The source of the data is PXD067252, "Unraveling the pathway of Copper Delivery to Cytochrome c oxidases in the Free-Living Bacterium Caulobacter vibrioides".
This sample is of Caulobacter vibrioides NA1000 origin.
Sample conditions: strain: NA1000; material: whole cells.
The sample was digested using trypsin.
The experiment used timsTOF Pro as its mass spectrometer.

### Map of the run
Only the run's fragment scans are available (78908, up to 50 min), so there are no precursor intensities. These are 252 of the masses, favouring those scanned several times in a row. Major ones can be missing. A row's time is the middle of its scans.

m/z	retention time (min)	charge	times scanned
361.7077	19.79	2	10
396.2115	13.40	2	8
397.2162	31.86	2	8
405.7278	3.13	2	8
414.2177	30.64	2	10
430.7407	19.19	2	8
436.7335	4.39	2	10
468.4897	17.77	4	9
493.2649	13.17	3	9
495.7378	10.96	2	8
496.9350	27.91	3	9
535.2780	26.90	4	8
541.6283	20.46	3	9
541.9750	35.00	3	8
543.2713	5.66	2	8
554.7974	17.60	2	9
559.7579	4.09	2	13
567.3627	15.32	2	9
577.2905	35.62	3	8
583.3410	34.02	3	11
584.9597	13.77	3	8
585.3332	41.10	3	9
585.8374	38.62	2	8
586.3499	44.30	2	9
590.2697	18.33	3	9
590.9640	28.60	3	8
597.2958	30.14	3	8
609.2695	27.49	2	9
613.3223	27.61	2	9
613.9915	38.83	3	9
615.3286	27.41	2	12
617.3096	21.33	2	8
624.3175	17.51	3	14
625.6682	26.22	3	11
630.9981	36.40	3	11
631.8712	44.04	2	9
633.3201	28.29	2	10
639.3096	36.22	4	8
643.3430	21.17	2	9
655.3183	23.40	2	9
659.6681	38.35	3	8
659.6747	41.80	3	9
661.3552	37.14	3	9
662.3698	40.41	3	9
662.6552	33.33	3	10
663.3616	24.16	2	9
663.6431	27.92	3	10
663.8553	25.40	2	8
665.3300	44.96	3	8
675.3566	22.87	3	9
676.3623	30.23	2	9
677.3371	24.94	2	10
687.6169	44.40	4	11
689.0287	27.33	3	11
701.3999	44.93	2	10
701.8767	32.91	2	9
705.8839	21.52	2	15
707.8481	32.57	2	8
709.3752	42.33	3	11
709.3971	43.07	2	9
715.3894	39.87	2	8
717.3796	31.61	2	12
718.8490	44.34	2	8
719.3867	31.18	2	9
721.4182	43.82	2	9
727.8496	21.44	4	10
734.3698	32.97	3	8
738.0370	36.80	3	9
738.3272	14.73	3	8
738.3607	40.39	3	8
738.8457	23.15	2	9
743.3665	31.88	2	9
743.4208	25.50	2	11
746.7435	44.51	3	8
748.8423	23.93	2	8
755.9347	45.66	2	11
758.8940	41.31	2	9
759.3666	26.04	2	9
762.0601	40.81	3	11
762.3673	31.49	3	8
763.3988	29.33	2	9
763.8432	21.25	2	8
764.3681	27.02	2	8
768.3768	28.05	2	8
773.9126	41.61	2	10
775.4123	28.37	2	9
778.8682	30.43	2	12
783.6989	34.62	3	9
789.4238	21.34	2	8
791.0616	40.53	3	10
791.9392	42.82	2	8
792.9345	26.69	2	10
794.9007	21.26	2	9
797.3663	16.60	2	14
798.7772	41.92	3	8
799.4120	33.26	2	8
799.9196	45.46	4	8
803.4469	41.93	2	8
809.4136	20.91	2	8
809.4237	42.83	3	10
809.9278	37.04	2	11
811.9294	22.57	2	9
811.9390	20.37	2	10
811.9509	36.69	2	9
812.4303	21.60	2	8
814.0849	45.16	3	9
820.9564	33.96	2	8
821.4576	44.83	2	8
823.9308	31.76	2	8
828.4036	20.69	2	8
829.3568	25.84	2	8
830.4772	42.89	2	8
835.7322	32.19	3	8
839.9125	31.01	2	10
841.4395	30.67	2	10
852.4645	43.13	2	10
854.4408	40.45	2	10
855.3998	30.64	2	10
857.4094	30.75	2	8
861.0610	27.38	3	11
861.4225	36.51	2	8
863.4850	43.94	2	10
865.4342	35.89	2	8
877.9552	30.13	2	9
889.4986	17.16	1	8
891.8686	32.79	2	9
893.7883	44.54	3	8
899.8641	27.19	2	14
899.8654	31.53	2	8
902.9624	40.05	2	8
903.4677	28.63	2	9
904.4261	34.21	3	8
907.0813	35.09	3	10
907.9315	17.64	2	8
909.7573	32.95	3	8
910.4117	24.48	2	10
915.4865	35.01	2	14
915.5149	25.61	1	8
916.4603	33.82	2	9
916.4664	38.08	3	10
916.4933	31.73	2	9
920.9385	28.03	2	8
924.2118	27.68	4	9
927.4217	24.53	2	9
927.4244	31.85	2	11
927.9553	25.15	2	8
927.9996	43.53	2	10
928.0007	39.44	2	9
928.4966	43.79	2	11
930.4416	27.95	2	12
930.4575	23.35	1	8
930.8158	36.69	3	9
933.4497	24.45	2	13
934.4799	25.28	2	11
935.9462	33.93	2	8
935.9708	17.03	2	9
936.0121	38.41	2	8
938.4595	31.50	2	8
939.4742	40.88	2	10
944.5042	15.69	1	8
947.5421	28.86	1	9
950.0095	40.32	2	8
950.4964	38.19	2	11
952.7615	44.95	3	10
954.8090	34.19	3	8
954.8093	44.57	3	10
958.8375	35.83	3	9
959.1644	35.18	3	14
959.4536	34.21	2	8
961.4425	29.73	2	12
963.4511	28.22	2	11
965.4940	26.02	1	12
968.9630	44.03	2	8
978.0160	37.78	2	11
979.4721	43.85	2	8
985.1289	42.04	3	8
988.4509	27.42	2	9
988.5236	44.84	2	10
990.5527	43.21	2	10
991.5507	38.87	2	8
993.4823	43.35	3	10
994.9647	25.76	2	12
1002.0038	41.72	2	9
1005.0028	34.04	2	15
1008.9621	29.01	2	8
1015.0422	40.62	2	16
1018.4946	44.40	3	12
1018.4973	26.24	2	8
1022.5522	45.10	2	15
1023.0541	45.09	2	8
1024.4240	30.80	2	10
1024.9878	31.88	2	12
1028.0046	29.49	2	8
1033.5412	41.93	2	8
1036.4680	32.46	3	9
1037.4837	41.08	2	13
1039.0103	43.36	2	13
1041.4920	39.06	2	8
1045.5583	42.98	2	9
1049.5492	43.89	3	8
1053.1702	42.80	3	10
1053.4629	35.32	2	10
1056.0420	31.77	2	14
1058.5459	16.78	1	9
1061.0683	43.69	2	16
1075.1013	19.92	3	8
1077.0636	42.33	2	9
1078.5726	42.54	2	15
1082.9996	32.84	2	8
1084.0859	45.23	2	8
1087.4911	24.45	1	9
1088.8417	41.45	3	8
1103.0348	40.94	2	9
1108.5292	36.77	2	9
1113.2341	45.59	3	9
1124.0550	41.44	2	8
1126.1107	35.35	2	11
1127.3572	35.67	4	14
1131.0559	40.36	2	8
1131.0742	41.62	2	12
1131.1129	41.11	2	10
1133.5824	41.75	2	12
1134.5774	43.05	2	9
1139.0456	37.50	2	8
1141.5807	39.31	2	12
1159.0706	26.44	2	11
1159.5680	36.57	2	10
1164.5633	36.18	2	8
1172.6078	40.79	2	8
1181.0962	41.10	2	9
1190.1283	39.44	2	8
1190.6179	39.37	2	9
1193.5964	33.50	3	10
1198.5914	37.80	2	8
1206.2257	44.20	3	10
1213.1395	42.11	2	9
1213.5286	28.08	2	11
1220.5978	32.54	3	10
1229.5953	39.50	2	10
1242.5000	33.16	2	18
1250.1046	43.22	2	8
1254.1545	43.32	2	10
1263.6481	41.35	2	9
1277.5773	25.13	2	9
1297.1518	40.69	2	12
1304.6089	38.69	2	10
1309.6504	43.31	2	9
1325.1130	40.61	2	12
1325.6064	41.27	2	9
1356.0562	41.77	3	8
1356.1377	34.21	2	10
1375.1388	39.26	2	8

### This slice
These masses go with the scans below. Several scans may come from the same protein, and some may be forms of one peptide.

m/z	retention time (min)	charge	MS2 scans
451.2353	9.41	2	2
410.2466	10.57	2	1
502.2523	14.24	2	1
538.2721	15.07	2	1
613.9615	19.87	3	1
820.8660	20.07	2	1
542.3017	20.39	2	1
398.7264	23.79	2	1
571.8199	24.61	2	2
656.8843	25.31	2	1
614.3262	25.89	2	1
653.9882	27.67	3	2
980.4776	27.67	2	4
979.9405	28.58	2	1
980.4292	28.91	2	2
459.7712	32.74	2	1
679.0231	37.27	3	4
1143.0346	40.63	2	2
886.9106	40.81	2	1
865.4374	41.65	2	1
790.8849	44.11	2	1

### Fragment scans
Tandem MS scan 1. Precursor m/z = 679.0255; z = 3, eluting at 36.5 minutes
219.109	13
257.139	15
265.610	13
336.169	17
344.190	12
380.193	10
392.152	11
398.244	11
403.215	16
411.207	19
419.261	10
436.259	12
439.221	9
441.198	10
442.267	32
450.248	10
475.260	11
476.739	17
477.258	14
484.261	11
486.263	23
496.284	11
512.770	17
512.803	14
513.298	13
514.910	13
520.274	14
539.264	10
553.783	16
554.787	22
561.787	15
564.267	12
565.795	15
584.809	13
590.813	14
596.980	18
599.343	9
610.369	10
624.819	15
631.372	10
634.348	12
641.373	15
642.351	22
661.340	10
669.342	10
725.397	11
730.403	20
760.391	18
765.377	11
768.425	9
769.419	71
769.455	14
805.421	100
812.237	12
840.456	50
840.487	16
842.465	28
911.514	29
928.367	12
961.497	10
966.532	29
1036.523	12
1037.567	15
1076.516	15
Possible peptides:
1. SPVGHVDIFATAAGAAGAPTPK (0.90)
Source protein: Arylsulfatase family protein (CCNA_01230, A0A0H3C7G1)
Annotated peaks:
219.109	13	unknown
257.139	15	unknown
265.610	13	unknown
336.169	17	unknown
344.190	12	unknown
380.193	10	unknown
392.152	11	unknown
398.244	11	unknown
403.215	16	b(8)²⁺
411.207	19	unknown
419.261	10	unknown
436.259	12	unknown
439.221	9	unknown
441.198	10	unknown
442.267	32	y(4)
450.248	10	unknown
475.260	11	unknown
476.739	17	unknown
477.258	14	unknown
484.261	11	unknown
486.263	23	unknown
496.284	11	unknown
512.770	17	unknown
512.803	14	unknown
513.298	13	y(5)
514.910	13	unknown
520.274	14	unknown
539.264	10	unknown
553.783	16	b(11)-H2O²⁺
554.787	22	unknown
561.787	15	unknown
564.267	12	unknown
565.795	15	unknown
584.809	13	unknown
590.813	14	unknown
596.980	18	unknown
599.343	9	unknown
610.369	10	unknown
624.819	15	b(13)-H2O²⁺
631.372	10	unknown
634.348	12	unknown
641.373	15	unknown
642.351	22	unknown
661.340	10	unknown
669.342	10	unknown
725.397	11	unknown
730.403	20	unknown
760.391	18	unknown
765.377	11	unknown
768.425	9	unknown
769.419	71	y(9)
769.455	14	unknown
805.421	100	b(8)
812.237	12	unknown
840.456	50	y(10)
840.487	16	unknown
842.465	28	unknown
911.514	29	unknown
928.367	12	unknown
961.497	10	unknown
966.532	29	unknown
1036.523	12	unknown
1037.567	15	unknown
1076.516	15	unknown

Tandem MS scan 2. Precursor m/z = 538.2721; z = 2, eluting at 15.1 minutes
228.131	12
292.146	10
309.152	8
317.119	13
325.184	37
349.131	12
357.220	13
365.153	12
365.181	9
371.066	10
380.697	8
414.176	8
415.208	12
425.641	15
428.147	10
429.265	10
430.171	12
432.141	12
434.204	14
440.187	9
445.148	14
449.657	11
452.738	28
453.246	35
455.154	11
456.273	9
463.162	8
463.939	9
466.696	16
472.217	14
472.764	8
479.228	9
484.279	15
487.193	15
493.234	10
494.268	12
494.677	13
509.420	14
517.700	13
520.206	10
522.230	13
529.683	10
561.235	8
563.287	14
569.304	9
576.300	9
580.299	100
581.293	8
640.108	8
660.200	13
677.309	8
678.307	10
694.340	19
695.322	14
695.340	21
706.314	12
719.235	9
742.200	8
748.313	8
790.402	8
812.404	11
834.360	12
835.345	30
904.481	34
Possible peptides:
1. GNPLNPNGHR (0.90)
Source protein: Type I restriction-modification system restriction subunit (CCNA_00659, A0A0H3C5A5)
Annotated peaks:
228.131	12	unknown
292.146	10	unknown
309.152	8	unknown
317.119	13	unknown
325.184	37	internal NPL
349.131	12	unknown
357.220	13	unknown
365.153	12	unknown
365.181	9	b(4)-NH3
371.066	10	unknown
380.697	8	unknown
414.176	8	unknown
415.208	12	unknown
425.641	15	unknown
428.147	10	unknown
429.265	10	unknown
430.171	12	unknown
432.141	12	unknown
434.204	14	unknown
440.187	9	unknown
445.148	14	unknown
449.657	11	unknown
452.738	28	y(8)²⁺
453.246	35	unknown
455.154	11	unknown
456.273	9	unknown
463.162	8	unknown
463.939	9	unknown
466.696	16	unknown
472.217	14	unknown
472.764	8	unknown
479.228	9	b(5)-NH3
484.279	15	unknown
487.193	15	unknown
493.234	10	unknown
494.268	12	unknown
494.677	13	unknown
509.420	14	unknown
517.700	13	unknown
520.206	10	unknown
522.230	13	unknown
529.683	10	unknown
561.235	8	unknown
563.287	14	unknown
569.304	9	unknown
576.300	9	unknown
580.299	100	y(5)
581.293	8	unknown
640.108	8	unknown
660.200	13	unknown
677.309	8	y(6)-NH3
678.307	10	unknown
694.340	19	y(6)
695.322	14	unknown
695.340	21	unknown
706.314	12	unknown
719.235	9	unknown
742.200	8	unknown
748.313	8	unknown
790.402	8	y(7)-NH3
812.404	11	unknown
834.360	12	unknown
835.345	30	unknown
904.481	34	y(8)

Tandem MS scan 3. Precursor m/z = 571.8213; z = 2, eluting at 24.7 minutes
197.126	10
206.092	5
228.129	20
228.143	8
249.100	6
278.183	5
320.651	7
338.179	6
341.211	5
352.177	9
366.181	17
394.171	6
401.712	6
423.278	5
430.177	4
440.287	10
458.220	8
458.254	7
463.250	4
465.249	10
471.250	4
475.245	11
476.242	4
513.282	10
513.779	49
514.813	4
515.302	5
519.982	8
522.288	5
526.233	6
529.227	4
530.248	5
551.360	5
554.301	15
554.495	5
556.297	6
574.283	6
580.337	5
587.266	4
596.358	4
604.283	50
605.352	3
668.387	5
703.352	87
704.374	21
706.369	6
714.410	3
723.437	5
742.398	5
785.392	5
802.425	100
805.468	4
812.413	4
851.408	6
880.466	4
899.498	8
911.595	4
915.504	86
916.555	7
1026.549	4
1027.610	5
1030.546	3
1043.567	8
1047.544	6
Possible peptides:
1. VQIVVEHYR (0.99)
Source protein: Type I restriction-modification system restriction subunit (CCNA_00659, A0A0H3C5A5)
Annotated peaks:
197.126	10	unknown
206.092	5	unknown
228.129	20	unknown
228.143	8	unknown
249.100	6	unknown
278.183	5	unknown
320.651	7	unknown
338.179	6	y(2)
341.211	5	unknown
352.177	9	y(5)²⁺
366.181	17	unknown
394.171	6	unknown
401.712	6	y(6)²⁺
423.278	5	unknown
430.177	4	unknown
440.287	10	b(4)
458.220	8	y(3)-NH3
458.254	7	y(7)²⁺
463.250	4	unknown
465.249	10	internal VVEH
471.250	4	unknown
475.245	11	y(3)
476.242	4	b(8)-NH3²⁺
513.282	10	y(8)-H2O²⁺
513.779	49	y(8)-NH3²⁺
514.813	4	unknown
515.302	5	unknown
519.982	8	unknown
522.288	5	y(8)²⁺
526.233	6	unknown
529.227	4	unknown
530.248	5	unknown
551.360	5	unknown
554.301	15	unknown
554.495	5	unknown
556.297	6	unknown
574.283	6	unknown
580.337	5	unknown
587.266	4	y(4)-NH3
596.358	4	unknown
604.283	50	y(4)
605.352	3	unknown
668.387	5	b(6)
703.352	87	y(5)
704.374	21	unknown
706.369	6	unknown
714.410	3	unknown
723.437	5	unknown
742.398	5	unknown
785.392	5	y(6)-NH3
802.425	100	y(6)
805.468	4	b(7)
812.413	4	unknown
851.408	6	unknown
880.466	4	unknown
899.498	8	unknown
911.595	4	unknown
915.504	86	y(7)
916.555	7	unknown
1026.549	4	y(8)-NH3
1027.610	5	unknown
1030.546	3	unknown
1043.567	8	y(8)
1047.544	6	unknown

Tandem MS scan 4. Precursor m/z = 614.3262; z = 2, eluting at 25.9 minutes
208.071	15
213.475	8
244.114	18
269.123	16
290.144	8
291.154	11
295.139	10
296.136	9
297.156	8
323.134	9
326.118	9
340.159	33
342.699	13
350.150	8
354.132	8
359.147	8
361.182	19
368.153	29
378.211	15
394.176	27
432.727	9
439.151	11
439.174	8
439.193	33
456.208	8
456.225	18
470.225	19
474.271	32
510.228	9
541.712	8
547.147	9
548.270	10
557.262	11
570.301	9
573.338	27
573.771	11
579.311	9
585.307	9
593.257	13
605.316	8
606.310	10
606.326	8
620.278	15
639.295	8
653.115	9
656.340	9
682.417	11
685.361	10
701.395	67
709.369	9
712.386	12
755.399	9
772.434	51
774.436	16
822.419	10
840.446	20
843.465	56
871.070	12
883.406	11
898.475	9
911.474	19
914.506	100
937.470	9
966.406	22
Possible peptides:
1. ANGAAAAQVLADR (0.99)
Source protein: Type I restriction-modification system restriction subunit (CCNA_00659, A0A0H3C5A5)
Annotated peaks:
208.071	15	unknown
213.475	8	unknown
244.114	18	unknown
269.123	16	unknown
290.144	8	y(2)
291.154	11	unknown
295.139	10	unknown
296.136	9	b(4)-H2O
297.156	8	unknown
323.134	9	unknown
326.118	9	unknown
340.159	33	unknown
342.699	13	unknown
350.150	8	unknown
354.132	8	unknown
359.147	8	unknown
361.182	19	y(3)
368.153	29	b(5)-NH3
378.211	15	y(7)-NH3²⁺
394.176	27	unknown
432.727	9	unknown
439.151	11	unknown
439.174	8	unknown
439.193	33	b(6)-NH3
456.208	8	unknown
456.225	18	b(6)
470.225	19	unknown
474.271	32	y(4)
510.228	9	b(7)-NH3
541.712	8	unknown
547.147	9	unknown
548.270	10	unknown
557.262	11	unknown
570.301	9	y(12)-NH3²⁺
573.338	27	y(5)
573.771	11	unknown
579.311	9	unknown
585.307	9	unknown
593.257	13	unknown
605.316	8	prec-H2O²⁺
606.310	10	unknown
606.326	8	unknown
620.278	15	unknown
639.295	8	unknown
653.115	9	unknown
656.340	9	unknown
682.417	11	unknown
685.361	10	unknown
701.395	67	y(6)
709.369	9	unknown
712.386	12	unknown
755.399	9	y(7)-NH3
772.434	51	y(7)
774.436	16	unknown
822.419	10	unknown
840.446	20	unknown
843.465	56	y(8)
871.070	12	unknown
883.406	11	unknown
898.475	9	unknown
911.474	19	unknown
914.506	100	y(9)
937.470	9	unknown
966.406	22	unknown

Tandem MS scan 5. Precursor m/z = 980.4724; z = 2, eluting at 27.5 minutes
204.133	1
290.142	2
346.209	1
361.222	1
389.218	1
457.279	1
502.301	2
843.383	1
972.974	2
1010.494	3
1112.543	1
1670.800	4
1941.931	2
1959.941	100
Possible peptides:
1. AFAVIADEAHSSQTGEAAGK (0.90)
Source protein: Type I restriction-modification system restriction subunit (CCNA_00659, A0A0H3C5A5)
Annotated peaks:
204.133	1	y(2)
290.142	2	unknown
346.209	1	y(4)
361.222	1	a(4)
389.218	1	b(4)
457.279	1	unknown
502.301	2	b(5)
843.383	1	b(17)²⁺
972.974	2	unknown
1010.494	3	unknown
1112.543	1	b(11)
1670.800	4	y(17)
1941.931	2	unknown
1959.941	100	prec

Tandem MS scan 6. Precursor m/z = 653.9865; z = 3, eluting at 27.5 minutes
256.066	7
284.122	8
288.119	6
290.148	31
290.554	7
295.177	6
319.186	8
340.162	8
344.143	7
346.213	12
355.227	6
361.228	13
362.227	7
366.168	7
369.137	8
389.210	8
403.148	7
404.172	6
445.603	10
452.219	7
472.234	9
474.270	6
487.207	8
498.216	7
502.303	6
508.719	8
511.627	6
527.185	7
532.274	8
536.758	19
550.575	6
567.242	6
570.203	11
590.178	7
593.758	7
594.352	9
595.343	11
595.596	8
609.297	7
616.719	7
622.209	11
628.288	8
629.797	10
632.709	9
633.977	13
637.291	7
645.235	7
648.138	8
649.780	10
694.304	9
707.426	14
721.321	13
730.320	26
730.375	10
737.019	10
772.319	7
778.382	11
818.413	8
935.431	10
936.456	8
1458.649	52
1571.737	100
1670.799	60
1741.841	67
The same neutral mass as scan 5, at another charge and at about the same time. Shared peaks include scan 5's b(5), y(4) and y(17).
Possible peptides:
1. AFAVIADEAHSSQTGEAAGK (0.90)
Source protein: Type I restriction-modification system restriction subunit (CCNA_00659, A0A0H3C5A5)
Annotated peaks:
256.066	7	unknown
284.122	8	unknown
288.119	6	internal TGE
290.148	31	b(3)
290.554	7	unknown
295.177	6	unknown
319.186	8	unknown
340.162	8	unknown
344.143	7	unknown
346.213	12	y(4)
355.227	6	unknown
361.228	13	unknown
362.227	7	unknown
366.168	7	unknown
369.137	8	unknown
389.210	8	unknown
403.148	7	unknown
404.172	6	unknown
445.603	10	unknown
452.219	7	unknown
472.234	9	unknown
474.270	6	unknown
487.207	8	unknown
498.216	7	unknown
502.303	6	b(5)
508.719	8	unknown
511.627	6	unknown
527.185	7	unknown
532.274	8	y(6)
536.758	19	y(11)²⁺
550.575	6	unknown
567.242	6	unknown
570.203	11	unknown
590.178	7	unknown
593.758	7	unknown
594.352	9	unknown
595.343	11	unknown
595.596	8	unknown
609.297	7	unknown
616.719	7	unknown
622.209	11	unknown
628.288	8	y(13)-NH3²⁺
629.797	10	unknown
632.709	9	unknown
633.977	13	unknown
637.291	7	unknown
645.235	7	unknown
648.138	8	unknown
649.780	10	unknown
694.304	9	y(14)²⁺
707.426	14	unknown
721.321	13	y(15)-NH3²⁺
730.320	26	unknown
730.375	10	unknown
737.019	10	unknown
772.319	7	unknown
778.382	11	unknown
818.413	8	unknown
935.431	10	y(10)
936.456	8	y(19)-NH3²⁺
1458.649	52	y(15)
1571.737	100	y(16)
1670.799	60	y(17)
1741.841	67	y(18)

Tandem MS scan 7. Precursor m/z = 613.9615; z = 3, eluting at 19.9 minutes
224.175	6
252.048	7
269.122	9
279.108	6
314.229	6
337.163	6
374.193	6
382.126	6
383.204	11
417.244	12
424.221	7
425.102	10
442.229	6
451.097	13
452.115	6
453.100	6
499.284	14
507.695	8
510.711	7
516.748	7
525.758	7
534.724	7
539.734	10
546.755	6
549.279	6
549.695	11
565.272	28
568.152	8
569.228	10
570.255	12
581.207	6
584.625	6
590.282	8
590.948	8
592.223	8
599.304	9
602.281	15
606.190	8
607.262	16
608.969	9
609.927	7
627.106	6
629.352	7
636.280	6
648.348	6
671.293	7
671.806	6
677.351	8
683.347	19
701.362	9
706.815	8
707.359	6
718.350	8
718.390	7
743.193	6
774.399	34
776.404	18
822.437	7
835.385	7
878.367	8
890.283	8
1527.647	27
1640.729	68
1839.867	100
Possible peptides:
1. AKLDAAGHYDDHEIER (0.90)
Source protein: Type I restriction-modification system restriction subunit (CCNA_00659, A0A0H3C5A5)
Annotated peaks:
224.175	6	unknown
252.048	7	unknown
269.122	9	unknown
279.108	6	unknown
314.229	6	unknown
337.163	6	internal AAGH
374.193	6	b(8)-NH3²⁺
382.126	6	unknown
383.204	11	unknown
417.244	12	y(3)
424.221	7	unknown
425.102	10	unknown
442.229	6	unknown
451.097	13	unknown
452.115	6	unknown
453.100	6	unknown
499.284	14	b(5)
507.695	8	unknown
510.711	7	unknown
516.748	7	unknown
525.758	7	unknown
534.724	7	unknown
539.734	10	unknown
546.755	6	unknown
549.279	6	unknown
549.695	11	unknown
565.272	28	unknown
568.152	8	unknown
569.228	10	unknown
570.255	12	b(11)-H2O²⁺
581.207	6	unknown
584.625	6	unknown
590.282	8	y(15)³⁺
590.948	8	unknown
592.223	8	unknown
599.304	9	unknown
602.281	15	unknown
606.190	8	unknown
607.262	16	y(9)²⁺
608.969	9	unknown
609.927	7	unknown
627.106	6	unknown
629.352	7	unknown
636.280	6	unknown
648.348	6	unknown
671.293	7	y(11)²⁺
671.806	6	unknown
677.351	8	unknown
683.347	19	y(5)
701.362	9	unknown
706.815	8	y(12)²⁺
707.359	6	unknown
718.350	8	unknown
718.390	7	unknown
743.193	6	unknown
774.399	34	unknown
776.404	18	unknown
822.437	7	unknown
835.385	7	unknown
878.367	8	unknown
890.283	8	unknown
1527.647	27	y(13)
1640.729	68	y(14)
1839.867	100	prec

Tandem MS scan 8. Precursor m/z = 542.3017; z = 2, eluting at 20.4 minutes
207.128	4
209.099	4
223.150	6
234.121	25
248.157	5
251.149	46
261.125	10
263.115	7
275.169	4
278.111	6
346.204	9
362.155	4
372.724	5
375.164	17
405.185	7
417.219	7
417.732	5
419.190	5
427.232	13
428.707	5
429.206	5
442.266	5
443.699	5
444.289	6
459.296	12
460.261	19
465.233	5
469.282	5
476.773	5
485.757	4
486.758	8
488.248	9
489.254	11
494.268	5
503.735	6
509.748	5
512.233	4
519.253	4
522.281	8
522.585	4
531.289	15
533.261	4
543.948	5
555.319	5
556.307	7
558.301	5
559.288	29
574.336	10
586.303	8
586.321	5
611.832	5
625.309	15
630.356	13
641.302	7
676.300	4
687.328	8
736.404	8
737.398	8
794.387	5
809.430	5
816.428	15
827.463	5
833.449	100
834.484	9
Possible peptides:
1. LHPYNIAQK (0.99)
Source protein: Type I restriction-modification system restriction subunit (CCNA_00659, A0A0H3C5A5)
Annotated peaks:
207.128	4	unknown
209.099	4	unknown
223.150	6	unknown
234.121	25	unknown
248.157	5	unknown
251.149	46	b(2)
261.125	10	unknown
263.115	7	unknown
275.169	4	y(2)
278.111	6	unknown
346.204	9	y(3)
362.155	4	unknown
372.724	5	unknown
375.164	17	internal PYN
405.185	7	unknown
417.219	7	unknown
417.732	5	unknown
419.190	5	unknown
427.232	13	internal NIAQ
428.707	5	unknown
429.206	5	unknown
442.266	5	y(4)-NH3
443.699	5	unknown
444.289	6	unknown
459.296	12	y(4)
460.261	19	unknown
465.233	5	unknown
469.282	5	unknown
476.773	5	unknown
485.757	4	y(8)²⁺
486.758	8	unknown
488.248	9	internal PYNI
489.254	11	unknown
494.268	5	unknown
503.735	6	unknown
509.748	5	unknown
512.233	4	unknown
519.253	4	unknown
522.281	8	unknown
522.585	4	unknown
531.289	15	unknown
533.261	4	unknown
543.948	5	unknown
555.319	5	unknown
556.307	7	y(5)-NH3
558.301	5	unknown
559.288	29	internal PYNIA
574.336	10	unknown
586.303	8	unknown
586.321	5	unknown
611.832	5	unknown
625.309	15	b(5)
630.356	13	unknown
641.302	7	unknown
676.300	4	unknown
687.328	8	unknown
736.404	8	y(6)
737.398	8	unknown
794.387	5	unknown
809.430	5	b(7)
816.428	15	y(7)-NH3
827.463	5	unknown
833.449	100	y(7)
834.484	9	unknown

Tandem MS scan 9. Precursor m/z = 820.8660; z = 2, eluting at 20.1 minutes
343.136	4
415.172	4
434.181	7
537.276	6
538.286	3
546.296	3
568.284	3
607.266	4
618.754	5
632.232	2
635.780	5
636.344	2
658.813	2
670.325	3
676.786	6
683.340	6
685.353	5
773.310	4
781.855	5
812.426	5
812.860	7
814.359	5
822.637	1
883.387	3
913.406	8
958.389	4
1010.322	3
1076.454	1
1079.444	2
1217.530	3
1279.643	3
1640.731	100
Possible peptides:
1. LDAAGHYDDHEIER (0.90)
Source protein: Type I restriction-modification system restriction subunit (CCNA_00659, A0A0H3C5A5)
Annotated peaks:
343.136	4	unknown
415.172	4	unknown
434.181	7	unknown
537.276	6	unknown
538.286	3	unknown
546.296	3	y(4)
568.284	3	unknown
607.266	4	y(9)²⁺
618.754	5	unknown
632.232	2	unknown
635.780	5	y(10)²⁺
636.344	2	unknown
658.813	2	unknown
670.325	3	unknown
676.786	6	unknown
683.340	6	y(5)
685.353	5	unknown
773.310	4	unknown
781.855	5	unknown
812.426	5	unknown
812.860	7	unknown
814.359	5	unknown
822.637	1	unknown
883.387	3	unknown
913.406	8	y(7)
958.389	4	b(9)
1010.322	3	unknown
1076.454	1	y(8)
1079.444	2	unknown
1217.530	3	unknown
1279.643	3	unknown
1640.731	100	prec

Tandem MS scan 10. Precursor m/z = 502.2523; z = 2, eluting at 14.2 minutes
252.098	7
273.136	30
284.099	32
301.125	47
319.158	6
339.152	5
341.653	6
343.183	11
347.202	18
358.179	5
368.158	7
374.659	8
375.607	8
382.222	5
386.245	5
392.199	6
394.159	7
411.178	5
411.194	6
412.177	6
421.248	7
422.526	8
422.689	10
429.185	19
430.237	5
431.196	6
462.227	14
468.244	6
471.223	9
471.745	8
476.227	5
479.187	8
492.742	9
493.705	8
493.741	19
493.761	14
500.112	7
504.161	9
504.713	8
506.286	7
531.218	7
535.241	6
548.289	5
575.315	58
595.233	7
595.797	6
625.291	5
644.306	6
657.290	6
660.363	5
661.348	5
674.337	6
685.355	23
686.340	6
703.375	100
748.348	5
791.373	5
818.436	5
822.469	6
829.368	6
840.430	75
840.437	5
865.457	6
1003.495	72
Possible peptides:
1. YHQLDATR (0.99)
Source protein: Type I restriction-modification system restriction subunit (CCNA_00659, A0A0H3C5A5)
Annotated peaks:
252.098	7	unknown
273.136	30	a(2)
284.099	32	unknown
301.125	47	b(2)
319.158	6	unknown
339.152	5	unknown
341.653	6	unknown
343.183	11	y(6)-H2O²⁺
347.202	18	y(3)
358.179	5	unknown
368.158	7	unknown
374.659	8	unknown
375.607	8	unknown
382.222	5	unknown
386.245	5	unknown
392.199	6	unknown
394.159	7	unknown
411.178	5	b(3)-H2O
411.194	6	unknown
412.177	6	unknown
421.248	7	unknown
422.526	8	unknown
422.689	10	unknown
429.185	19	b(3)
430.237	5	unknown
431.196	6	unknown
462.227	14	y(4)
468.244	6	unknown
471.223	9	unknown
471.745	8	unknown
476.227	5	unknown
479.187	8	unknown
492.742	9	unknown
493.705	8	unknown
493.741	19	prec-NH3²⁺
493.761	14	unknown
500.112	7	unknown
504.161	9	unknown
504.713	8	unknown
506.286	7	unknown
531.218	7	unknown
535.241	6	unknown
548.289	5	unknown
575.315	58	y(5)
595.233	7	unknown
595.797	6	unknown
625.291	5	unknown
644.306	6	unknown
657.290	6	b(5)
660.363	5	unknown
661.348	5	unknown
674.337	6	unknown
685.355	23	y(6)-H2O
686.340	6	y(6)-NH3
703.375	100	y(6)
748.348	5	unknown
791.373	5	unknown
818.436	5	unknown
822.469	6	unknown
829.368	6	b(7)
840.430	75	y(7)
840.437	5	unknown
865.457	6	unknown
1003.495	72	prec

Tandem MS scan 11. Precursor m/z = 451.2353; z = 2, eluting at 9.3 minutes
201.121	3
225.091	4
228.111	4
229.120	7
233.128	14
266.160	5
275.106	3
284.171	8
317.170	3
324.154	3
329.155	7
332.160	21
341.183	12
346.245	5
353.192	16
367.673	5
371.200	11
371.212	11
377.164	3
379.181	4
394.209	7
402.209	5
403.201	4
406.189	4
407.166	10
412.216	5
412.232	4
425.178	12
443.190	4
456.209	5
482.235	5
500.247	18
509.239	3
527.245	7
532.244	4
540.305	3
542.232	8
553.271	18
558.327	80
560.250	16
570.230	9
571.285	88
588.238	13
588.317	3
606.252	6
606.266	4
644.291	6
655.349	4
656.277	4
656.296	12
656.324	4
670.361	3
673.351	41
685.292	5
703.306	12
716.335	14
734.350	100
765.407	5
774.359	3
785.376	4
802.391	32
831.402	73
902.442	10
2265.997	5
Possible peptides:
1. VEDPDKAK (0.99)
Source protein: Lipoprotein releasing system transmembrane protein lolE (CCNA_02007, A0A0H3C9A2)
Annotated peaks:
201.121	3	a(2)
225.091	4	unknown
228.111	4	unknown
229.120	7	b(2)
233.128	14	unknown
266.160	5	unknown
275.106	3	unknown
284.171	8	unknown
317.170	3	unknown
324.154	3	unknown
329.155	7	unknown
332.160	21	unknown
341.183	12	internal PDK
346.245	5	y(3)
353.192	16	unknown
367.673	5	unknown
371.200	11	unknown
371.212	11	unknown
377.164	3	unknown
379.181	4	unknown
394.209	7	unknown
402.209	5	unknown
403.201	4	unknown
406.189	4	unknown
407.166	10	unknown
412.216	5	internal PDKA
412.232	4	unknown
425.178	12	unknown
443.190	4	unknown
456.209	5	internal DPDK
482.235	5	unknown
500.247	18	unknown
509.239	3	unknown
527.245	7	unknown
532.244	4	unknown
540.305	3	y(5)-H2O
542.232	8	unknown
553.271	18	unknown
558.327	80	y(5)
560.250	16	unknown
570.230	9	unknown
571.285	88	unknown
588.238	13	unknown
588.317	3	unknown
606.252	6	unknown
606.266	4	unknown
644.291	6	unknown
655.349	4	y(6)-H2O
656.277	4	unknown
656.296	12	unknown
656.324	4	y(6)-NH3
670.361	3	unknown
673.351	41	y(6)
685.292	5	unknown
703.306	12	unknown
716.335	14	unknown
734.350	100	unknown
765.407	5	unknown
774.359	3	unknown
785.376	4	y(7)-NH3
802.391	32	y(7)
831.402	73	unknown
902.442	10	unknown
2265.997	5	unknown
Likely co-fragmented peptide: APYAESHK (2+, m/z 451.72): 284.171 (y(2)), 332.160 (b(3)), 371.200 (y(3)), 500.247 (y(4)), 532.244 (b(5)), 571.285 (y(5)), 734.350 (y(6)), 831.402 (y(7))

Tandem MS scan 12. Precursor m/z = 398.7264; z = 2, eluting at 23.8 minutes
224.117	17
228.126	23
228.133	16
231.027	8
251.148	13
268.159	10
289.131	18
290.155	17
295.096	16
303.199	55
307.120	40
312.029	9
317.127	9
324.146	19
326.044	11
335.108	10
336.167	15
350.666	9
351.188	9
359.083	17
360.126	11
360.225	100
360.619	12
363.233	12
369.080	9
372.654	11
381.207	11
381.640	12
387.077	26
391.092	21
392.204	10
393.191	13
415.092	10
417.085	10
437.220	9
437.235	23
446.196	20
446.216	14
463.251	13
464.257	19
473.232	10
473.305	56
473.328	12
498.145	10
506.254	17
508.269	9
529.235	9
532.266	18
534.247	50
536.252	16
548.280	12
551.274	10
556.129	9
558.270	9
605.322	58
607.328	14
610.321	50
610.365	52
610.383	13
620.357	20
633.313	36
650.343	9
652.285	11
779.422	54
Possible peptides:
1. WHLGGVK (0.99)
Source protein: Arylsulfatase family protein (CCNA_01230, A0A0H3C7G1)
Annotated peaks:
224.117	17	unknown
228.126	23	unknown
228.133	16	internal LGG
231.027	8	unknown
251.148	13	unknown
268.159	10	unknown
289.131	18	unknown
290.155	17	unknown
295.096	16	unknown
303.199	55	y(3)
307.120	40	unknown
312.029	9	unknown
317.127	9	unknown
324.146	19	b(2)
326.044	11	unknown
335.108	10	unknown
336.167	15	unknown
350.666	9	unknown
351.188	9	unknown
359.083	17	unknown
360.126	11	unknown
360.225	100	y(4)
360.619	12	unknown
363.233	12	unknown
369.080	9	unknown
372.654	11	unknown
381.207	11	unknown
381.640	12	unknown
387.077	26	unknown
391.092	21	unknown
392.204	10	unknown
393.191	13	unknown
415.092	10	unknown
417.085	10	unknown
437.220	9	unknown
437.235	23	b(3)
446.196	20	unknown
446.216	14	unknown
463.251	13	unknown
464.257	19	unknown
473.232	10	unknown
473.305	56	y(5)
473.328	12	unknown
498.145	10	unknown
506.254	17	unknown
508.269	9	unknown
529.235	9	unknown
532.266	18	unknown
534.247	50	unknown
536.252	16	unknown
548.280	12	unknown
551.274	10	b(5)
556.129	9	unknown
558.270	9	unknown
605.322	58	unknown
607.328	14	unknown
610.321	50	unknown
610.365	52	y(6)
610.383	13	unknown
620.357	20	unknown
633.313	36	unknown
650.343	9	b(6)
652.285	11	unknown
779.422	54	unknown

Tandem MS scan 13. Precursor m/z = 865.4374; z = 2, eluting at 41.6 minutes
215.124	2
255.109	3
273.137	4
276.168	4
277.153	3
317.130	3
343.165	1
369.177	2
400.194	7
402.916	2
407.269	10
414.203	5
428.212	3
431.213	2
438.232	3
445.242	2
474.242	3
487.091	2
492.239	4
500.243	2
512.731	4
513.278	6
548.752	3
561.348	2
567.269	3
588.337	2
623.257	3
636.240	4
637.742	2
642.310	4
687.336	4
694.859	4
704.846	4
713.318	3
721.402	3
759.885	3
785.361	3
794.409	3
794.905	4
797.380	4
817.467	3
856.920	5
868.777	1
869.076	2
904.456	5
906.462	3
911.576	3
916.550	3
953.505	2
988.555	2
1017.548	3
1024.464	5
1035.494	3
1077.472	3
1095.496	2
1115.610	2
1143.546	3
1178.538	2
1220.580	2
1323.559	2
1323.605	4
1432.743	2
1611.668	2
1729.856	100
Possible peptides:
1. AAAEALDHMNALDLFK (0.90)
Source protein: Type I restriction-modification system restriction subunit (CCNA_00659, A0A0H3C5A5)
Annotated peaks:
215.124	2	unknown
255.109	3	unknown
273.137	4	unknown
276.168	4	unknown
277.153	3	y(2)-NH3
317.130	3	unknown
343.165	1	b(4)
369.177	2	unknown
400.194	7	unknown
402.916	2	unknown
407.269	10	y(3)
414.203	5	b(5)
428.212	3	unknown
431.213	2	unknown
438.232	3	unknown
445.242	2	unknown
474.242	3	unknown
487.091	2	unknown
492.239	4	unknown
500.243	2	unknown
512.731	4	b(10)²⁺
513.278	6	unknown
548.752	3	unknown
561.348	2	unknown
567.269	3	unknown
588.337	2	unknown
623.257	3	unknown
636.240	4	unknown
637.742	2	unknown
642.310	4	b(7)
687.336	4	unknown
694.859	4	unknown
704.846	4	unknown
713.318	3	unknown
721.402	3	unknown
759.885	3	unknown
785.361	3	unknown
794.409	3	y(14)²⁺
794.905	4	y(14)²⁺ iso1
797.380	4	unknown
817.467	3	unknown
856.920	5	prec-NH3²⁺
868.777	1	unknown
869.076	2	unknown
904.456	5	unknown
906.462	3	unknown
911.576	3	unknown
916.550	3	unknown
953.505	2	unknown
988.555	2	unknown
1017.548	3	unknown
1024.464	5	b(10)
1035.494	3	unknown
1077.472	3	b(11)-H2O
1095.496	2	b(11)
1115.610	2	unknown
1143.546	3	unknown
1178.538	2	unknown
1220.580	2	unknown
1323.559	2	unknown
1323.605	4	b(13)
1432.743	2	unknown
1611.668	2	unknown
1729.856	100	unknown

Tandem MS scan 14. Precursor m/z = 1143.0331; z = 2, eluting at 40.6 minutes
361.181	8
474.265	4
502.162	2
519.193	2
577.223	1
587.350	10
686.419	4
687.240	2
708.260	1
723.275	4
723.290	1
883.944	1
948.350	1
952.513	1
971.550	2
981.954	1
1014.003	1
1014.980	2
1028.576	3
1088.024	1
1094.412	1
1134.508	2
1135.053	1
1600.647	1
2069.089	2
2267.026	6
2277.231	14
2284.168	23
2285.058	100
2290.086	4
Possible peptides:
1. NGSMEGFGQGEYGGDIVLIGER (0.90)
Source protein: Lipoprotein releasing system transmembrane protein lolE (CCNA_02007, A0A0H3C9A2)
Annotated peaks:
361.181	8	y(3)
474.265	4	y(4)
502.162	2	b(5)-NH3
519.193	2	b(5)
577.223	1	unknown
587.350	10	y(5)
686.419	4	y(6)
687.240	2	unknown
708.260	1	unknown
723.275	4	b(7)
723.290	1	unknown
883.944	1	y(17)²⁺
948.350	1	b(10)-NH3
952.513	1	unknown
971.550	2	y(9)
981.954	1	unknown
1014.003	1	unknown
1014.980	2	unknown
1028.576	3	y(10)
1088.024	1	unknown
1094.412	1	b(11)
1134.508	2	prec-NH3²⁺
1135.053	1	unknown
1600.647	1	unknown
2069.089	2	unknown
2267.026	6	unknown
2277.231	14	unknown
2284.168	23	unknown
2285.058	100	prec
2290.086	4	unknown

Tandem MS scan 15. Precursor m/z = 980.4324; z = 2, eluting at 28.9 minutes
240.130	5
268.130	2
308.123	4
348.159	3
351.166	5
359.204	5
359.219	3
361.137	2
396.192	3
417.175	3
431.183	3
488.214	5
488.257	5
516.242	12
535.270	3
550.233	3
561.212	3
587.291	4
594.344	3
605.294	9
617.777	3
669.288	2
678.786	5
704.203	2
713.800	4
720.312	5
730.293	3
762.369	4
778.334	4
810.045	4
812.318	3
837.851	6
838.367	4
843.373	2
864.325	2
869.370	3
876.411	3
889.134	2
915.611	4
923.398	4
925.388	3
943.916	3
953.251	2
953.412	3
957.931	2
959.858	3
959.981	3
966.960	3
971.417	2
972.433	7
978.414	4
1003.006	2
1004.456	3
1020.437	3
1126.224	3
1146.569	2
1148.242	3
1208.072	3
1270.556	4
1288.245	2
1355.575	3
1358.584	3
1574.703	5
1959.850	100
Possible peptides:
1. EGVTFAN[Deamidated]GYSGNATC[Carbamidomethyl]APSR (0.75)
Source protein: Arylsulfatase family protein (CCNA_01230, A0A0H3C7G1), if the peptide is right
Annotated peaks:
240.130	5	unknown
268.130	2	b(3)-H2O
308.123	4	internal GYS
348.159	3	unknown
351.166	5	unknown
359.204	5	y(3)
359.219	3	unknown
361.137	2	unknown
396.192	3	unknown
417.175	3	unknown
431.183	3	unknown
488.214	5	unknown
488.257	5	unknown
516.242	12	b(5)-H2O
535.270	3	unknown
550.233	3	unknown
561.212	3	unknown
587.291	4	b(6)-H2O
594.344	3	unknown
605.294	9	b(6)
617.777	3	unknown
669.288	2	y(13)-H2O²⁺
678.786	5	unknown
704.203	2	unknown
713.800	4	y(14)²⁺
720.312	5	b(7)
730.293	3	unknown
762.369	4	y(7)
778.334	4	y(15)-H2O²⁺
810.045	4	unknown
812.318	3	unknown
837.851	6	y(16)²⁺
838.367	4	unknown
843.373	2	unknown
864.325	2	unknown
869.370	3	unknown
876.411	3	y(8)
889.134	2	unknown
915.611	4	unknown
923.398	4	unknown
925.388	3	unknown
943.916	3	unknown
953.251	2	unknown
953.412	3	unknown
957.931	2	unknown
959.858	3	unknown
959.981	3	unknown
966.960	3	unknown
971.417	2	prec-H2O²⁺
972.433	7	unknown
978.414	4	unknown
1003.006	2	unknown
1004.456	3	unknown
1020.437	3	y(10)
1126.224	3	unknown
1146.569	2	unknown
1148.242	3	unknown
1208.072	3	unknown
1270.556	4	unknown
1288.245	2	unknown
1355.575	3	y(13)
1358.584	3	unknown
1574.703	5	unknown
1959.850	100	prec

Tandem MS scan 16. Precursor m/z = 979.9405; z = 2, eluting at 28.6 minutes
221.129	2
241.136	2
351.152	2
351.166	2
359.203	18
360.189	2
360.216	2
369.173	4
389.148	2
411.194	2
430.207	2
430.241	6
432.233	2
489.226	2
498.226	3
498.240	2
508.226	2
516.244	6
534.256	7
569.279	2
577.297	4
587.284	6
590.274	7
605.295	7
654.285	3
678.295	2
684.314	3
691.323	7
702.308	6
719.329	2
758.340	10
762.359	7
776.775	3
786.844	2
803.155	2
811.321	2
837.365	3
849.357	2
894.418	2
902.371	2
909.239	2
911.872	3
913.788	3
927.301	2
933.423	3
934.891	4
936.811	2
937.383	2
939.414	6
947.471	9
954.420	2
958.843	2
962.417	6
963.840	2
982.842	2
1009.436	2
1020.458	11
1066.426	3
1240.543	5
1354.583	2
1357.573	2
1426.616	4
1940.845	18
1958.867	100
Possible peptides:
1. EGVTFANGYSGNATC[Carbamidomethyl]APSR (0.99)
Source protein: Arylsulfatase family protein (CCNA_01230, A0A0H3C7G1)
Annotated peaks:
221.129	2	unknown
241.136	2	unknown
351.152	2	unknown
351.166	2	unknown
359.203	18	y(3)
360.189	2	unknown
360.216	2	unknown
369.173	4	b(4)-H2O
389.148	2	unknown
411.194	2	unknown
430.207	2	unknown
430.241	6	y(4)
432.233	2	unknown
489.226	2	unknown
498.226	3	unknown
498.240	2	unknown
508.226	2	unknown
516.244	6	b(5)-H2O
534.256	7	b(5)
569.279	2	unknown
577.297	4	a(6)
587.284	6	b(6)-H2O
590.274	7	y(5)
605.295	7	b(6)
654.285	3	unknown
678.295	2	unknown
684.314	3	unknown
691.323	7	y(6)
702.308	6	b(7)-NH3
719.329	2	b(7)
758.340	10	b(8)-H2O
762.359	7	y(7)
776.775	3	unknown
786.844	2	y(15)²⁺
803.155	2	unknown
811.321	2	unknown
837.365	3	y(16)²⁺
849.357	2	unknown
894.418	2	unknown
902.371	2	unknown
909.239	2	unknown
911.872	3	unknown
913.788	3	unknown
927.301	2	unknown
933.423	3	y(9)
934.891	4	unknown
936.811	2	unknown
937.383	2	unknown
939.414	6	b(9)
947.471	9	unknown
954.420	2	unknown
958.843	2	unknown
962.417	6	unknown
963.840	2	unknown
982.842	2	unknown
1009.436	2	b(10)-NH3
1020.458	11	y(10)
1066.426	3	unknown
1240.543	5	y(12)
1354.583	2	y(13)
1357.573	2	unknown
1426.616	4	unknown
1940.845	18	unknown
1958.867	100	prec

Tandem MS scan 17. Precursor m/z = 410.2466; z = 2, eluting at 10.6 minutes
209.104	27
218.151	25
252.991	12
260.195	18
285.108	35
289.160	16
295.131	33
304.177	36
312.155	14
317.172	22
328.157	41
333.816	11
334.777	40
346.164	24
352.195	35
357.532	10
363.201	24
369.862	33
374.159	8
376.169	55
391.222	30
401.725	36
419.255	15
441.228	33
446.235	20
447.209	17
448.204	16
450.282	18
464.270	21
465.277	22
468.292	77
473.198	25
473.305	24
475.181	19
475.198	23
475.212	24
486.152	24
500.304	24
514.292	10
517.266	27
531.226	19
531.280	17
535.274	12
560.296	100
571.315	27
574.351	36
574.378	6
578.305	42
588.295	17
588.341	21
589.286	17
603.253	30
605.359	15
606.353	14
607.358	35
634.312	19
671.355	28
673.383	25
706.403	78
Possible peptides:
1. LTHHALK (0.95)
Source protein: Type I restriction-modification system restriction subunit (CCNA_00659, A0A0H3C5A5)
Annotated peaks:
209.104	27	unknown
218.151	25	unknown
252.991	12	unknown
260.195	18	y(2)
285.108	35	unknown
289.160	16	unknown
295.131	33	unknown
304.177	36	unknown
312.155	14	unknown
317.172	22	unknown
328.157	41	unknown
333.816	11	unknown
334.777	40	unknown
346.164	24	internal HHA
352.195	35	b(3)
357.532	10	unknown
363.201	24	unknown
369.862	33	unknown
374.159	8	unknown
376.169	55	unknown
391.222	30	unknown
401.725	36	prec-NH3²⁺
419.255	15	unknown
441.228	33	unknown
446.235	20	unknown
447.209	17	internal THHA
448.204	16	unknown
450.282	18	y(4)-H2O
464.270	21	unknown
465.277	22	unknown
468.292	77	y(4)
473.198	25	unknown
473.305	24	unknown
475.181	19	unknown
475.198	23	unknown
475.212	24	unknown
486.152	24	unknown
500.304	24	unknown
514.292	10	unknown
517.266	27	unknown
531.226	19	unknown
531.280	17	unknown
535.274	12	unknown
560.296	100	b(5)
571.315	27	unknown
574.351	36	unknown
574.378	6	unknown
578.305	42	unknown
588.295	17	unknown
588.341	21	unknown
589.286	17	unknown
603.253	30	unknown
605.359	15	y(5)
606.353	14	unknown
607.358	35	unknown
634.312	19	unknown
671.355	28	unknown
673.383	25	b(6)
706.403	78	y(6)

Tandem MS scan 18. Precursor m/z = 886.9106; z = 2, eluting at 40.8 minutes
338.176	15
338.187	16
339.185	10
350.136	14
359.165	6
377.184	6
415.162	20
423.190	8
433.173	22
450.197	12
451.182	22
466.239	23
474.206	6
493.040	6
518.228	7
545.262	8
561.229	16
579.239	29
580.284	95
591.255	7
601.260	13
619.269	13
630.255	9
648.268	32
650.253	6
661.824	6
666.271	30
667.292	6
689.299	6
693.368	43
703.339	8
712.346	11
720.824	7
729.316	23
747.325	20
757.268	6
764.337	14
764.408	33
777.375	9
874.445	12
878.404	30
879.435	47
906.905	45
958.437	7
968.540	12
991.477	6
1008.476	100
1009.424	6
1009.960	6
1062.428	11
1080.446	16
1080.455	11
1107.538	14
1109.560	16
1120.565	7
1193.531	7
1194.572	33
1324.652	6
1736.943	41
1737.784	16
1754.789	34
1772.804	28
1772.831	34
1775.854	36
Possible peptides:
1. SDFTQSVEDAINQYR (0.99)
Source protein: Type I restriction-modification system restriction subunit (CCNA_00659, A0A0H3C5A5)
Annotated peaks:
338.176	15	unknown
338.187	16	y(2)
339.185	10	unknown
350.136	14	b(3)
359.165	6	unknown
377.184	6	internal FTQ
415.162	20	unknown
423.190	8	a(4)
433.173	22	b(4)-H2O
450.197	12	unknown
451.182	22	b(4)
466.239	23	y(3)
474.206	6	unknown
493.040	6	unknown
518.228	7	unknown
545.262	8	y(9)-H2O²⁺
561.229	16	b(5)-H2O
579.239	29	b(5)
580.284	95	y(4)
591.255	7	unknown
601.260	13	unknown
619.269	13	unknown
630.255	9	unknown
648.268	32	b(6)-H2O
650.253	6	unknown
661.824	6	y(11)²⁺
666.271	30	b(6)
667.292	6	unknown
689.299	6	unknown
693.368	43	y(5)
703.339	8	y(12)-H2O²⁺
712.346	11	y(12)²⁺
720.824	7	unknown
729.316	23	unknown
747.325	20	b(7)-H2O
757.268	6	unknown
764.337	14	unknown
764.408	33	y(6)
777.375	9	y(13)-NH3²⁺
874.445	12	unknown
878.404	30	prec-NH3²⁺
879.435	47	y(7)
906.905	45	unknown
958.437	7	unknown
968.540	12	unknown
991.477	6	unknown
1008.476	100	y(8)
1009.424	6	b(9)
1009.960	6	unknown
1062.428	11	b(10)-H2O
1080.446	16	b(10)
1080.455	11	unknown
1107.538	14	y(9)
1109.560	16	unknown
1120.565	7	unknown
1193.531	7	b(11)
1194.572	33	y(10)
1324.652	6	unknown
1736.943	41	unknown
1737.784	16	unknown
1754.789	34	unknown
1772.804	28	prec
1772.831	34	unknown
1775.854	36	unknown

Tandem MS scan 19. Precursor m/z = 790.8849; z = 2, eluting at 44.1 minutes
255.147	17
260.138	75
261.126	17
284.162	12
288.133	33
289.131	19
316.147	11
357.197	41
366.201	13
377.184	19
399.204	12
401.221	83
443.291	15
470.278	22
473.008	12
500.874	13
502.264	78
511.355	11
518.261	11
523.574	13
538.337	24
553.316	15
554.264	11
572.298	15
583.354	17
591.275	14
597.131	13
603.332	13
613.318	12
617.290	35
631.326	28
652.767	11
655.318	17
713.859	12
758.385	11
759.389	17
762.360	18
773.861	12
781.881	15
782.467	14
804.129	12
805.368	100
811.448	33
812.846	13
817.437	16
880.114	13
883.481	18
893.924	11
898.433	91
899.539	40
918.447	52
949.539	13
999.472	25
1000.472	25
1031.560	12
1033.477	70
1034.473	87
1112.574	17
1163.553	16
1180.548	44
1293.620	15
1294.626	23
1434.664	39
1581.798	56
Possible peptides:
1. TWLFDLSTDPTER (0.99)
Source protein: Arylsulfatase family protein (CCNA_01230, A0A0H3C7G1)
Annotated peaks:
255.147	17	unknown
260.138	75	a(2)
261.126	17	unknown
284.162	12	unknown
288.133	33	b(2)
289.131	19	unknown
316.147	11	unknown
357.197	41	unknown
366.201	13	unknown
377.184	19	unknown
399.204	12	unknown
401.221	83	b(3)
443.291	15	unknown
470.278	22	unknown
473.008	12	unknown
500.874	13	unknown
502.264	78	y(4)
511.355	11	unknown
518.261	11	unknown
523.574	13	unknown
538.337	24	unknown
553.316	15	unknown
554.264	11	unknown
572.298	15	unknown
583.354	17	unknown
591.275	14	unknown
597.131	13	unknown
603.332	13	unknown
613.318	12	unknown
617.290	35	y(5)
631.326	28	unknown
652.767	11	unknown
655.318	17	unknown
713.859	12	unknown
758.385	11	b(6)-H2O
759.389	17	unknown
762.360	18	unknown
773.861	12	unknown
781.881	15	prec-H2O²⁺
782.467	14	unknown
804.129	12	unknown
805.368	100	y(7)
811.448	33	unknown
812.846	13	unknown
817.437	16	unknown
880.114	13	unknown
883.481	18	unknown
893.924	11	unknown
898.433	91	unknown
899.539	40	unknown
918.447	52	y(8)
949.539	13	unknown
999.472	25	unknown
1000.472	25	unknown
1031.560	12	unknown
1033.477	70	y(9)
1034.473	87	y(9) iso1
1112.574	17	unknown
1163.553	16	unknown
1180.548	44	y(10)
1293.620	15	y(11)
1294.626	23	y(11) iso1
1434.664	39	unknown
1581.798	56	unknown

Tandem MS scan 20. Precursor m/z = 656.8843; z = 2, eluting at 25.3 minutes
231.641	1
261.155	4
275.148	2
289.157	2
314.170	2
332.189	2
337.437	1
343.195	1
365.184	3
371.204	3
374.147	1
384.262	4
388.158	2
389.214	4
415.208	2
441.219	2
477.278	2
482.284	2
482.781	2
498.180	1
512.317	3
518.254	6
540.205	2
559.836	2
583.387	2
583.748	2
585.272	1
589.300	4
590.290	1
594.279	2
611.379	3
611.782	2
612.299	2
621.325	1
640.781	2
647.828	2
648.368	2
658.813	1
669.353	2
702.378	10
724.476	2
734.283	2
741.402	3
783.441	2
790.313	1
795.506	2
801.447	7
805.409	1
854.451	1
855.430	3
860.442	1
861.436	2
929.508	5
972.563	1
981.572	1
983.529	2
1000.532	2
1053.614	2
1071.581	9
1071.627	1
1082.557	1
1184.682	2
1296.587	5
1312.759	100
Possible peptides:
1. KLAAQVLAEGAGGK (0.99)
Source protein: Type I restriction-modification system restriction subunit (CCNA_00659, A0A0H3C5A5)
Annotated peaks:
231.641	1	unknown
261.155	4	y(3)
275.148	2	unknown
289.157	2	unknown
314.170	2	internal LAE
332.189	2	y(4)
337.437	1	unknown
343.195	1	unknown
365.184	3	unknown
371.204	3	unknown
374.147	1	unknown
384.262	4	b(4)
388.158	2	unknown
389.214	4	y(5)
415.208	2	unknown
441.219	2	unknown
477.278	2	unknown
482.284	2	b(10)-H2O²⁺
482.781	2	b(10)-NH3²⁺
498.180	1	unknown
512.317	3	b(5)
518.254	6	y(6)
540.205	2	unknown
559.836	2	unknown
583.387	2	unknown
583.748	2	unknown
585.272	1	unknown
589.300	4	y(7)
590.290	1	unknown
594.279	2	unknown
611.379	3	b(6)
611.782	2	unknown
612.299	2	unknown
621.325	1	unknown
640.781	2	unknown
647.828	2	unknown
648.368	2	prec-NH3²⁺
658.813	1	unknown
669.353	2	unknown
702.378	10	y(8)
724.476	2	b(7)
734.283	2	unknown
741.402	3	unknown
783.441	2	y(9)-H2O
790.313	1	unknown
795.506	2	b(8)
801.447	7	y(9)
805.409	1	unknown
854.451	1	unknown
855.430	3	unknown
860.442	1	unknown
861.436	2	unknown
929.508	5	y(10)
972.563	1	unknown
981.572	1	b(10)
983.529	2	y(11)-NH3
1000.532	2	y(11)
1053.614	2	unknown
1071.581	9	y(12)
1071.627	1	unknown
1082.557	1	unknown
1184.682	2	y(13)
1296.587	5	unknown
1312.759	100	prec

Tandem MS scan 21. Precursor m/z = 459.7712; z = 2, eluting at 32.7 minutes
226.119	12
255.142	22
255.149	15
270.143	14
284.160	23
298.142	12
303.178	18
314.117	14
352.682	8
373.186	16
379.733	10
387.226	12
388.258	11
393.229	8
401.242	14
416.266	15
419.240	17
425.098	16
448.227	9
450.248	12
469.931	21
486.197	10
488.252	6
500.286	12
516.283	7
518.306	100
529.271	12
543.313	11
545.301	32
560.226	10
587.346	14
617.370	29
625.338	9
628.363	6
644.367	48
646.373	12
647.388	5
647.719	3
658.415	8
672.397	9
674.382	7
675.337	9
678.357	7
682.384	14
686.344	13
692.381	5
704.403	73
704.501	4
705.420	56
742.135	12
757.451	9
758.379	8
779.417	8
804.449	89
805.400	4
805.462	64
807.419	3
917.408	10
Possible peptides:
1. ITSVVFPR (0.90)
Source protein: Type I restriction-modification system restriction subunit (CCNA_00659, A0A0H3C5A5)
Annotated peaks:
226.119	12	unknown
255.142	22	y(2)-NH3
255.149	15	unknown
270.143	14	unknown
284.160	23	b(3)-H2O
298.142	12	unknown
303.178	18	unknown
314.117	14	unknown
352.682	8	unknown
373.186	16	unknown
379.733	10	unknown
387.226	12	internal TSVV
388.258	11	unknown
393.229	8	unknown
401.242	14	b(4)
416.266	15	unknown
419.240	17	y(3)
425.098	16	unknown
448.227	9	unknown
450.248	12	unknown
469.931	21	unknown
486.197	10	unknown
488.252	6	unknown
500.286	12	unknown
516.283	7	unknown
518.306	100	y(4)
529.271	12	unknown
543.313	11	unknown
545.301	32	unknown
560.226	10	unknown
587.346	14	unknown
617.370	29	y(5)
625.338	9	unknown
628.363	6	unknown
644.367	48	unknown
646.373	12	unknown
647.388	5	b(6)
647.719	3	unknown
658.415	8	unknown
672.397	9	unknown
674.382	7	unknown
675.337	9	unknown
678.357	7	unknown
682.384	14	unknown
686.344	13	unknown
692.381	5	unknown
704.403	73	y(6)
704.501	4	unknown
705.420	56	unknown
742.135	12	unknown
757.451	9	unknown
758.379	8	unknown
779.417	8	unknown
804.449	89	unknown
805.400	4	unknown
805.462	64	y(7)
807.419	3	unknown
917.408	10	unknown

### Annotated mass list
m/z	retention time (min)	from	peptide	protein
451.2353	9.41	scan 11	VEDPDKAK	Lipoprotein releasing system transmembrane protein lolE (A0A0H3C9A2)
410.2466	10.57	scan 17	LTHHALK	Type I restriction-modification system restriction subunit (A0A0H3C5A5)
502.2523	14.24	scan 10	YHQLDATR	Type I restriction-modification system restriction subunit (A0A0H3C5A5)
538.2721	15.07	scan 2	GNPLNPNGHR	Type I restriction-modification system restriction subunit (A0A0H3C5A5)
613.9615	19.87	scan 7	AKLDAAGHYDDHEIER	Type I restriction-modification system restriction subunit (A0A0H3C5A5)
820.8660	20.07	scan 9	LDAAGHYDDHEIER	Type I restriction-modification system restriction subunit (A0A0H3C5A5)
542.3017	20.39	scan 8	LHPYNIAQK	Type I restriction-modification system restriction subunit (A0A0H3C5A5)
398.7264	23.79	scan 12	WHLGGVK	Arylsulfatase family protein (A0A0H3C7G1)
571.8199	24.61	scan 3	VQIVVEHYR	Type I restriction-modification system restriction subunit (A0A0H3C5A5)
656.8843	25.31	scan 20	KLAAQVLAEGAGGK	Type I restriction-modification system restriction subunit (A0A0H3C5A5)
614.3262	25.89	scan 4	ANGAAAAQVLADR	Type I restriction-modification system restriction subunit (A0A0H3C5A5)
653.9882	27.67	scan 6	AFAVIADEAHSSQTGEAAGK	Type I restriction-modification system restriction subunit (A0A0H3C5A5)
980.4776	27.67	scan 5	AFAVIADEAHSSQTGEAAGK	Type I restriction-modification system restriction subunit (A0A0H3C5A5)
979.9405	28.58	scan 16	EGVTFANGYSGNATC[Carbamidomethyl]APSR	Arylsulfatase family protein (A0A0H3C7G1)
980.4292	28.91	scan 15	EGVTFAN[Deamidated]GYSGNATC[Carbamidomethyl]APSR (uncertain)	Arylsulfatase family protein (A0A0H3C7G1), if the peptide is right
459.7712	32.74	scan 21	ITSVVFPR	Type I restriction-modification system restriction subunit (A0A0H3C5A5)
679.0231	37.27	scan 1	SPVGHVDIFATAAGAAGAPTPK	Arylsulfatase family protein (A0A0H3C7G1)
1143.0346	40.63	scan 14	NGSMEGFGQGEYGGDIVLIGER	Lipoprotein releasing system transmembrane protein lolE (A0A0H3C9A2)
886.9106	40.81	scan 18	SDFTQSVEDAINQYR	Type I restriction-modification system restriction subunit (A0A0H3C5A5)
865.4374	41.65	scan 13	AAAEALDHMNALDLFK	Type I restriction-modification system restriction subunit (A0A0H3C5A5)
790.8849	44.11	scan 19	TWLFDLSTDPTER	Arylsulfatase family protein (A0A0H3C7G1)

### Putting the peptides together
- Scans 1, 12, 16 and 19: 4 peptides of Arylsulfatase family protein (CCNA_01230, A0A0H3C7G1). These scans cover residues 101-119, 200-206, 408-429 and 480-492 of its 551 residues. Scan 15 may belong here too.
- Scans 2, 3, 4, 5, 6, 7, 8, 9, 10, 13, 17, 18, 20 and 21: 13 peptides of Type I restriction-modification system restriction subunit (CCNA_00659, A0A0H3C5A5). These scans cover residues 61-73, 158-172, 230-239, 271-300, 413-432, 557-574, 746-761, 809-824 and 878-884 of its 964 residues.
- Scans 11 and 14: 2 peptides of Lipoprotein releasing system transmembrane protein lolE (CCNA_02007, A0A0H3C9A2). These scans cover residues 143-164 and 240-247 of its 426 residues.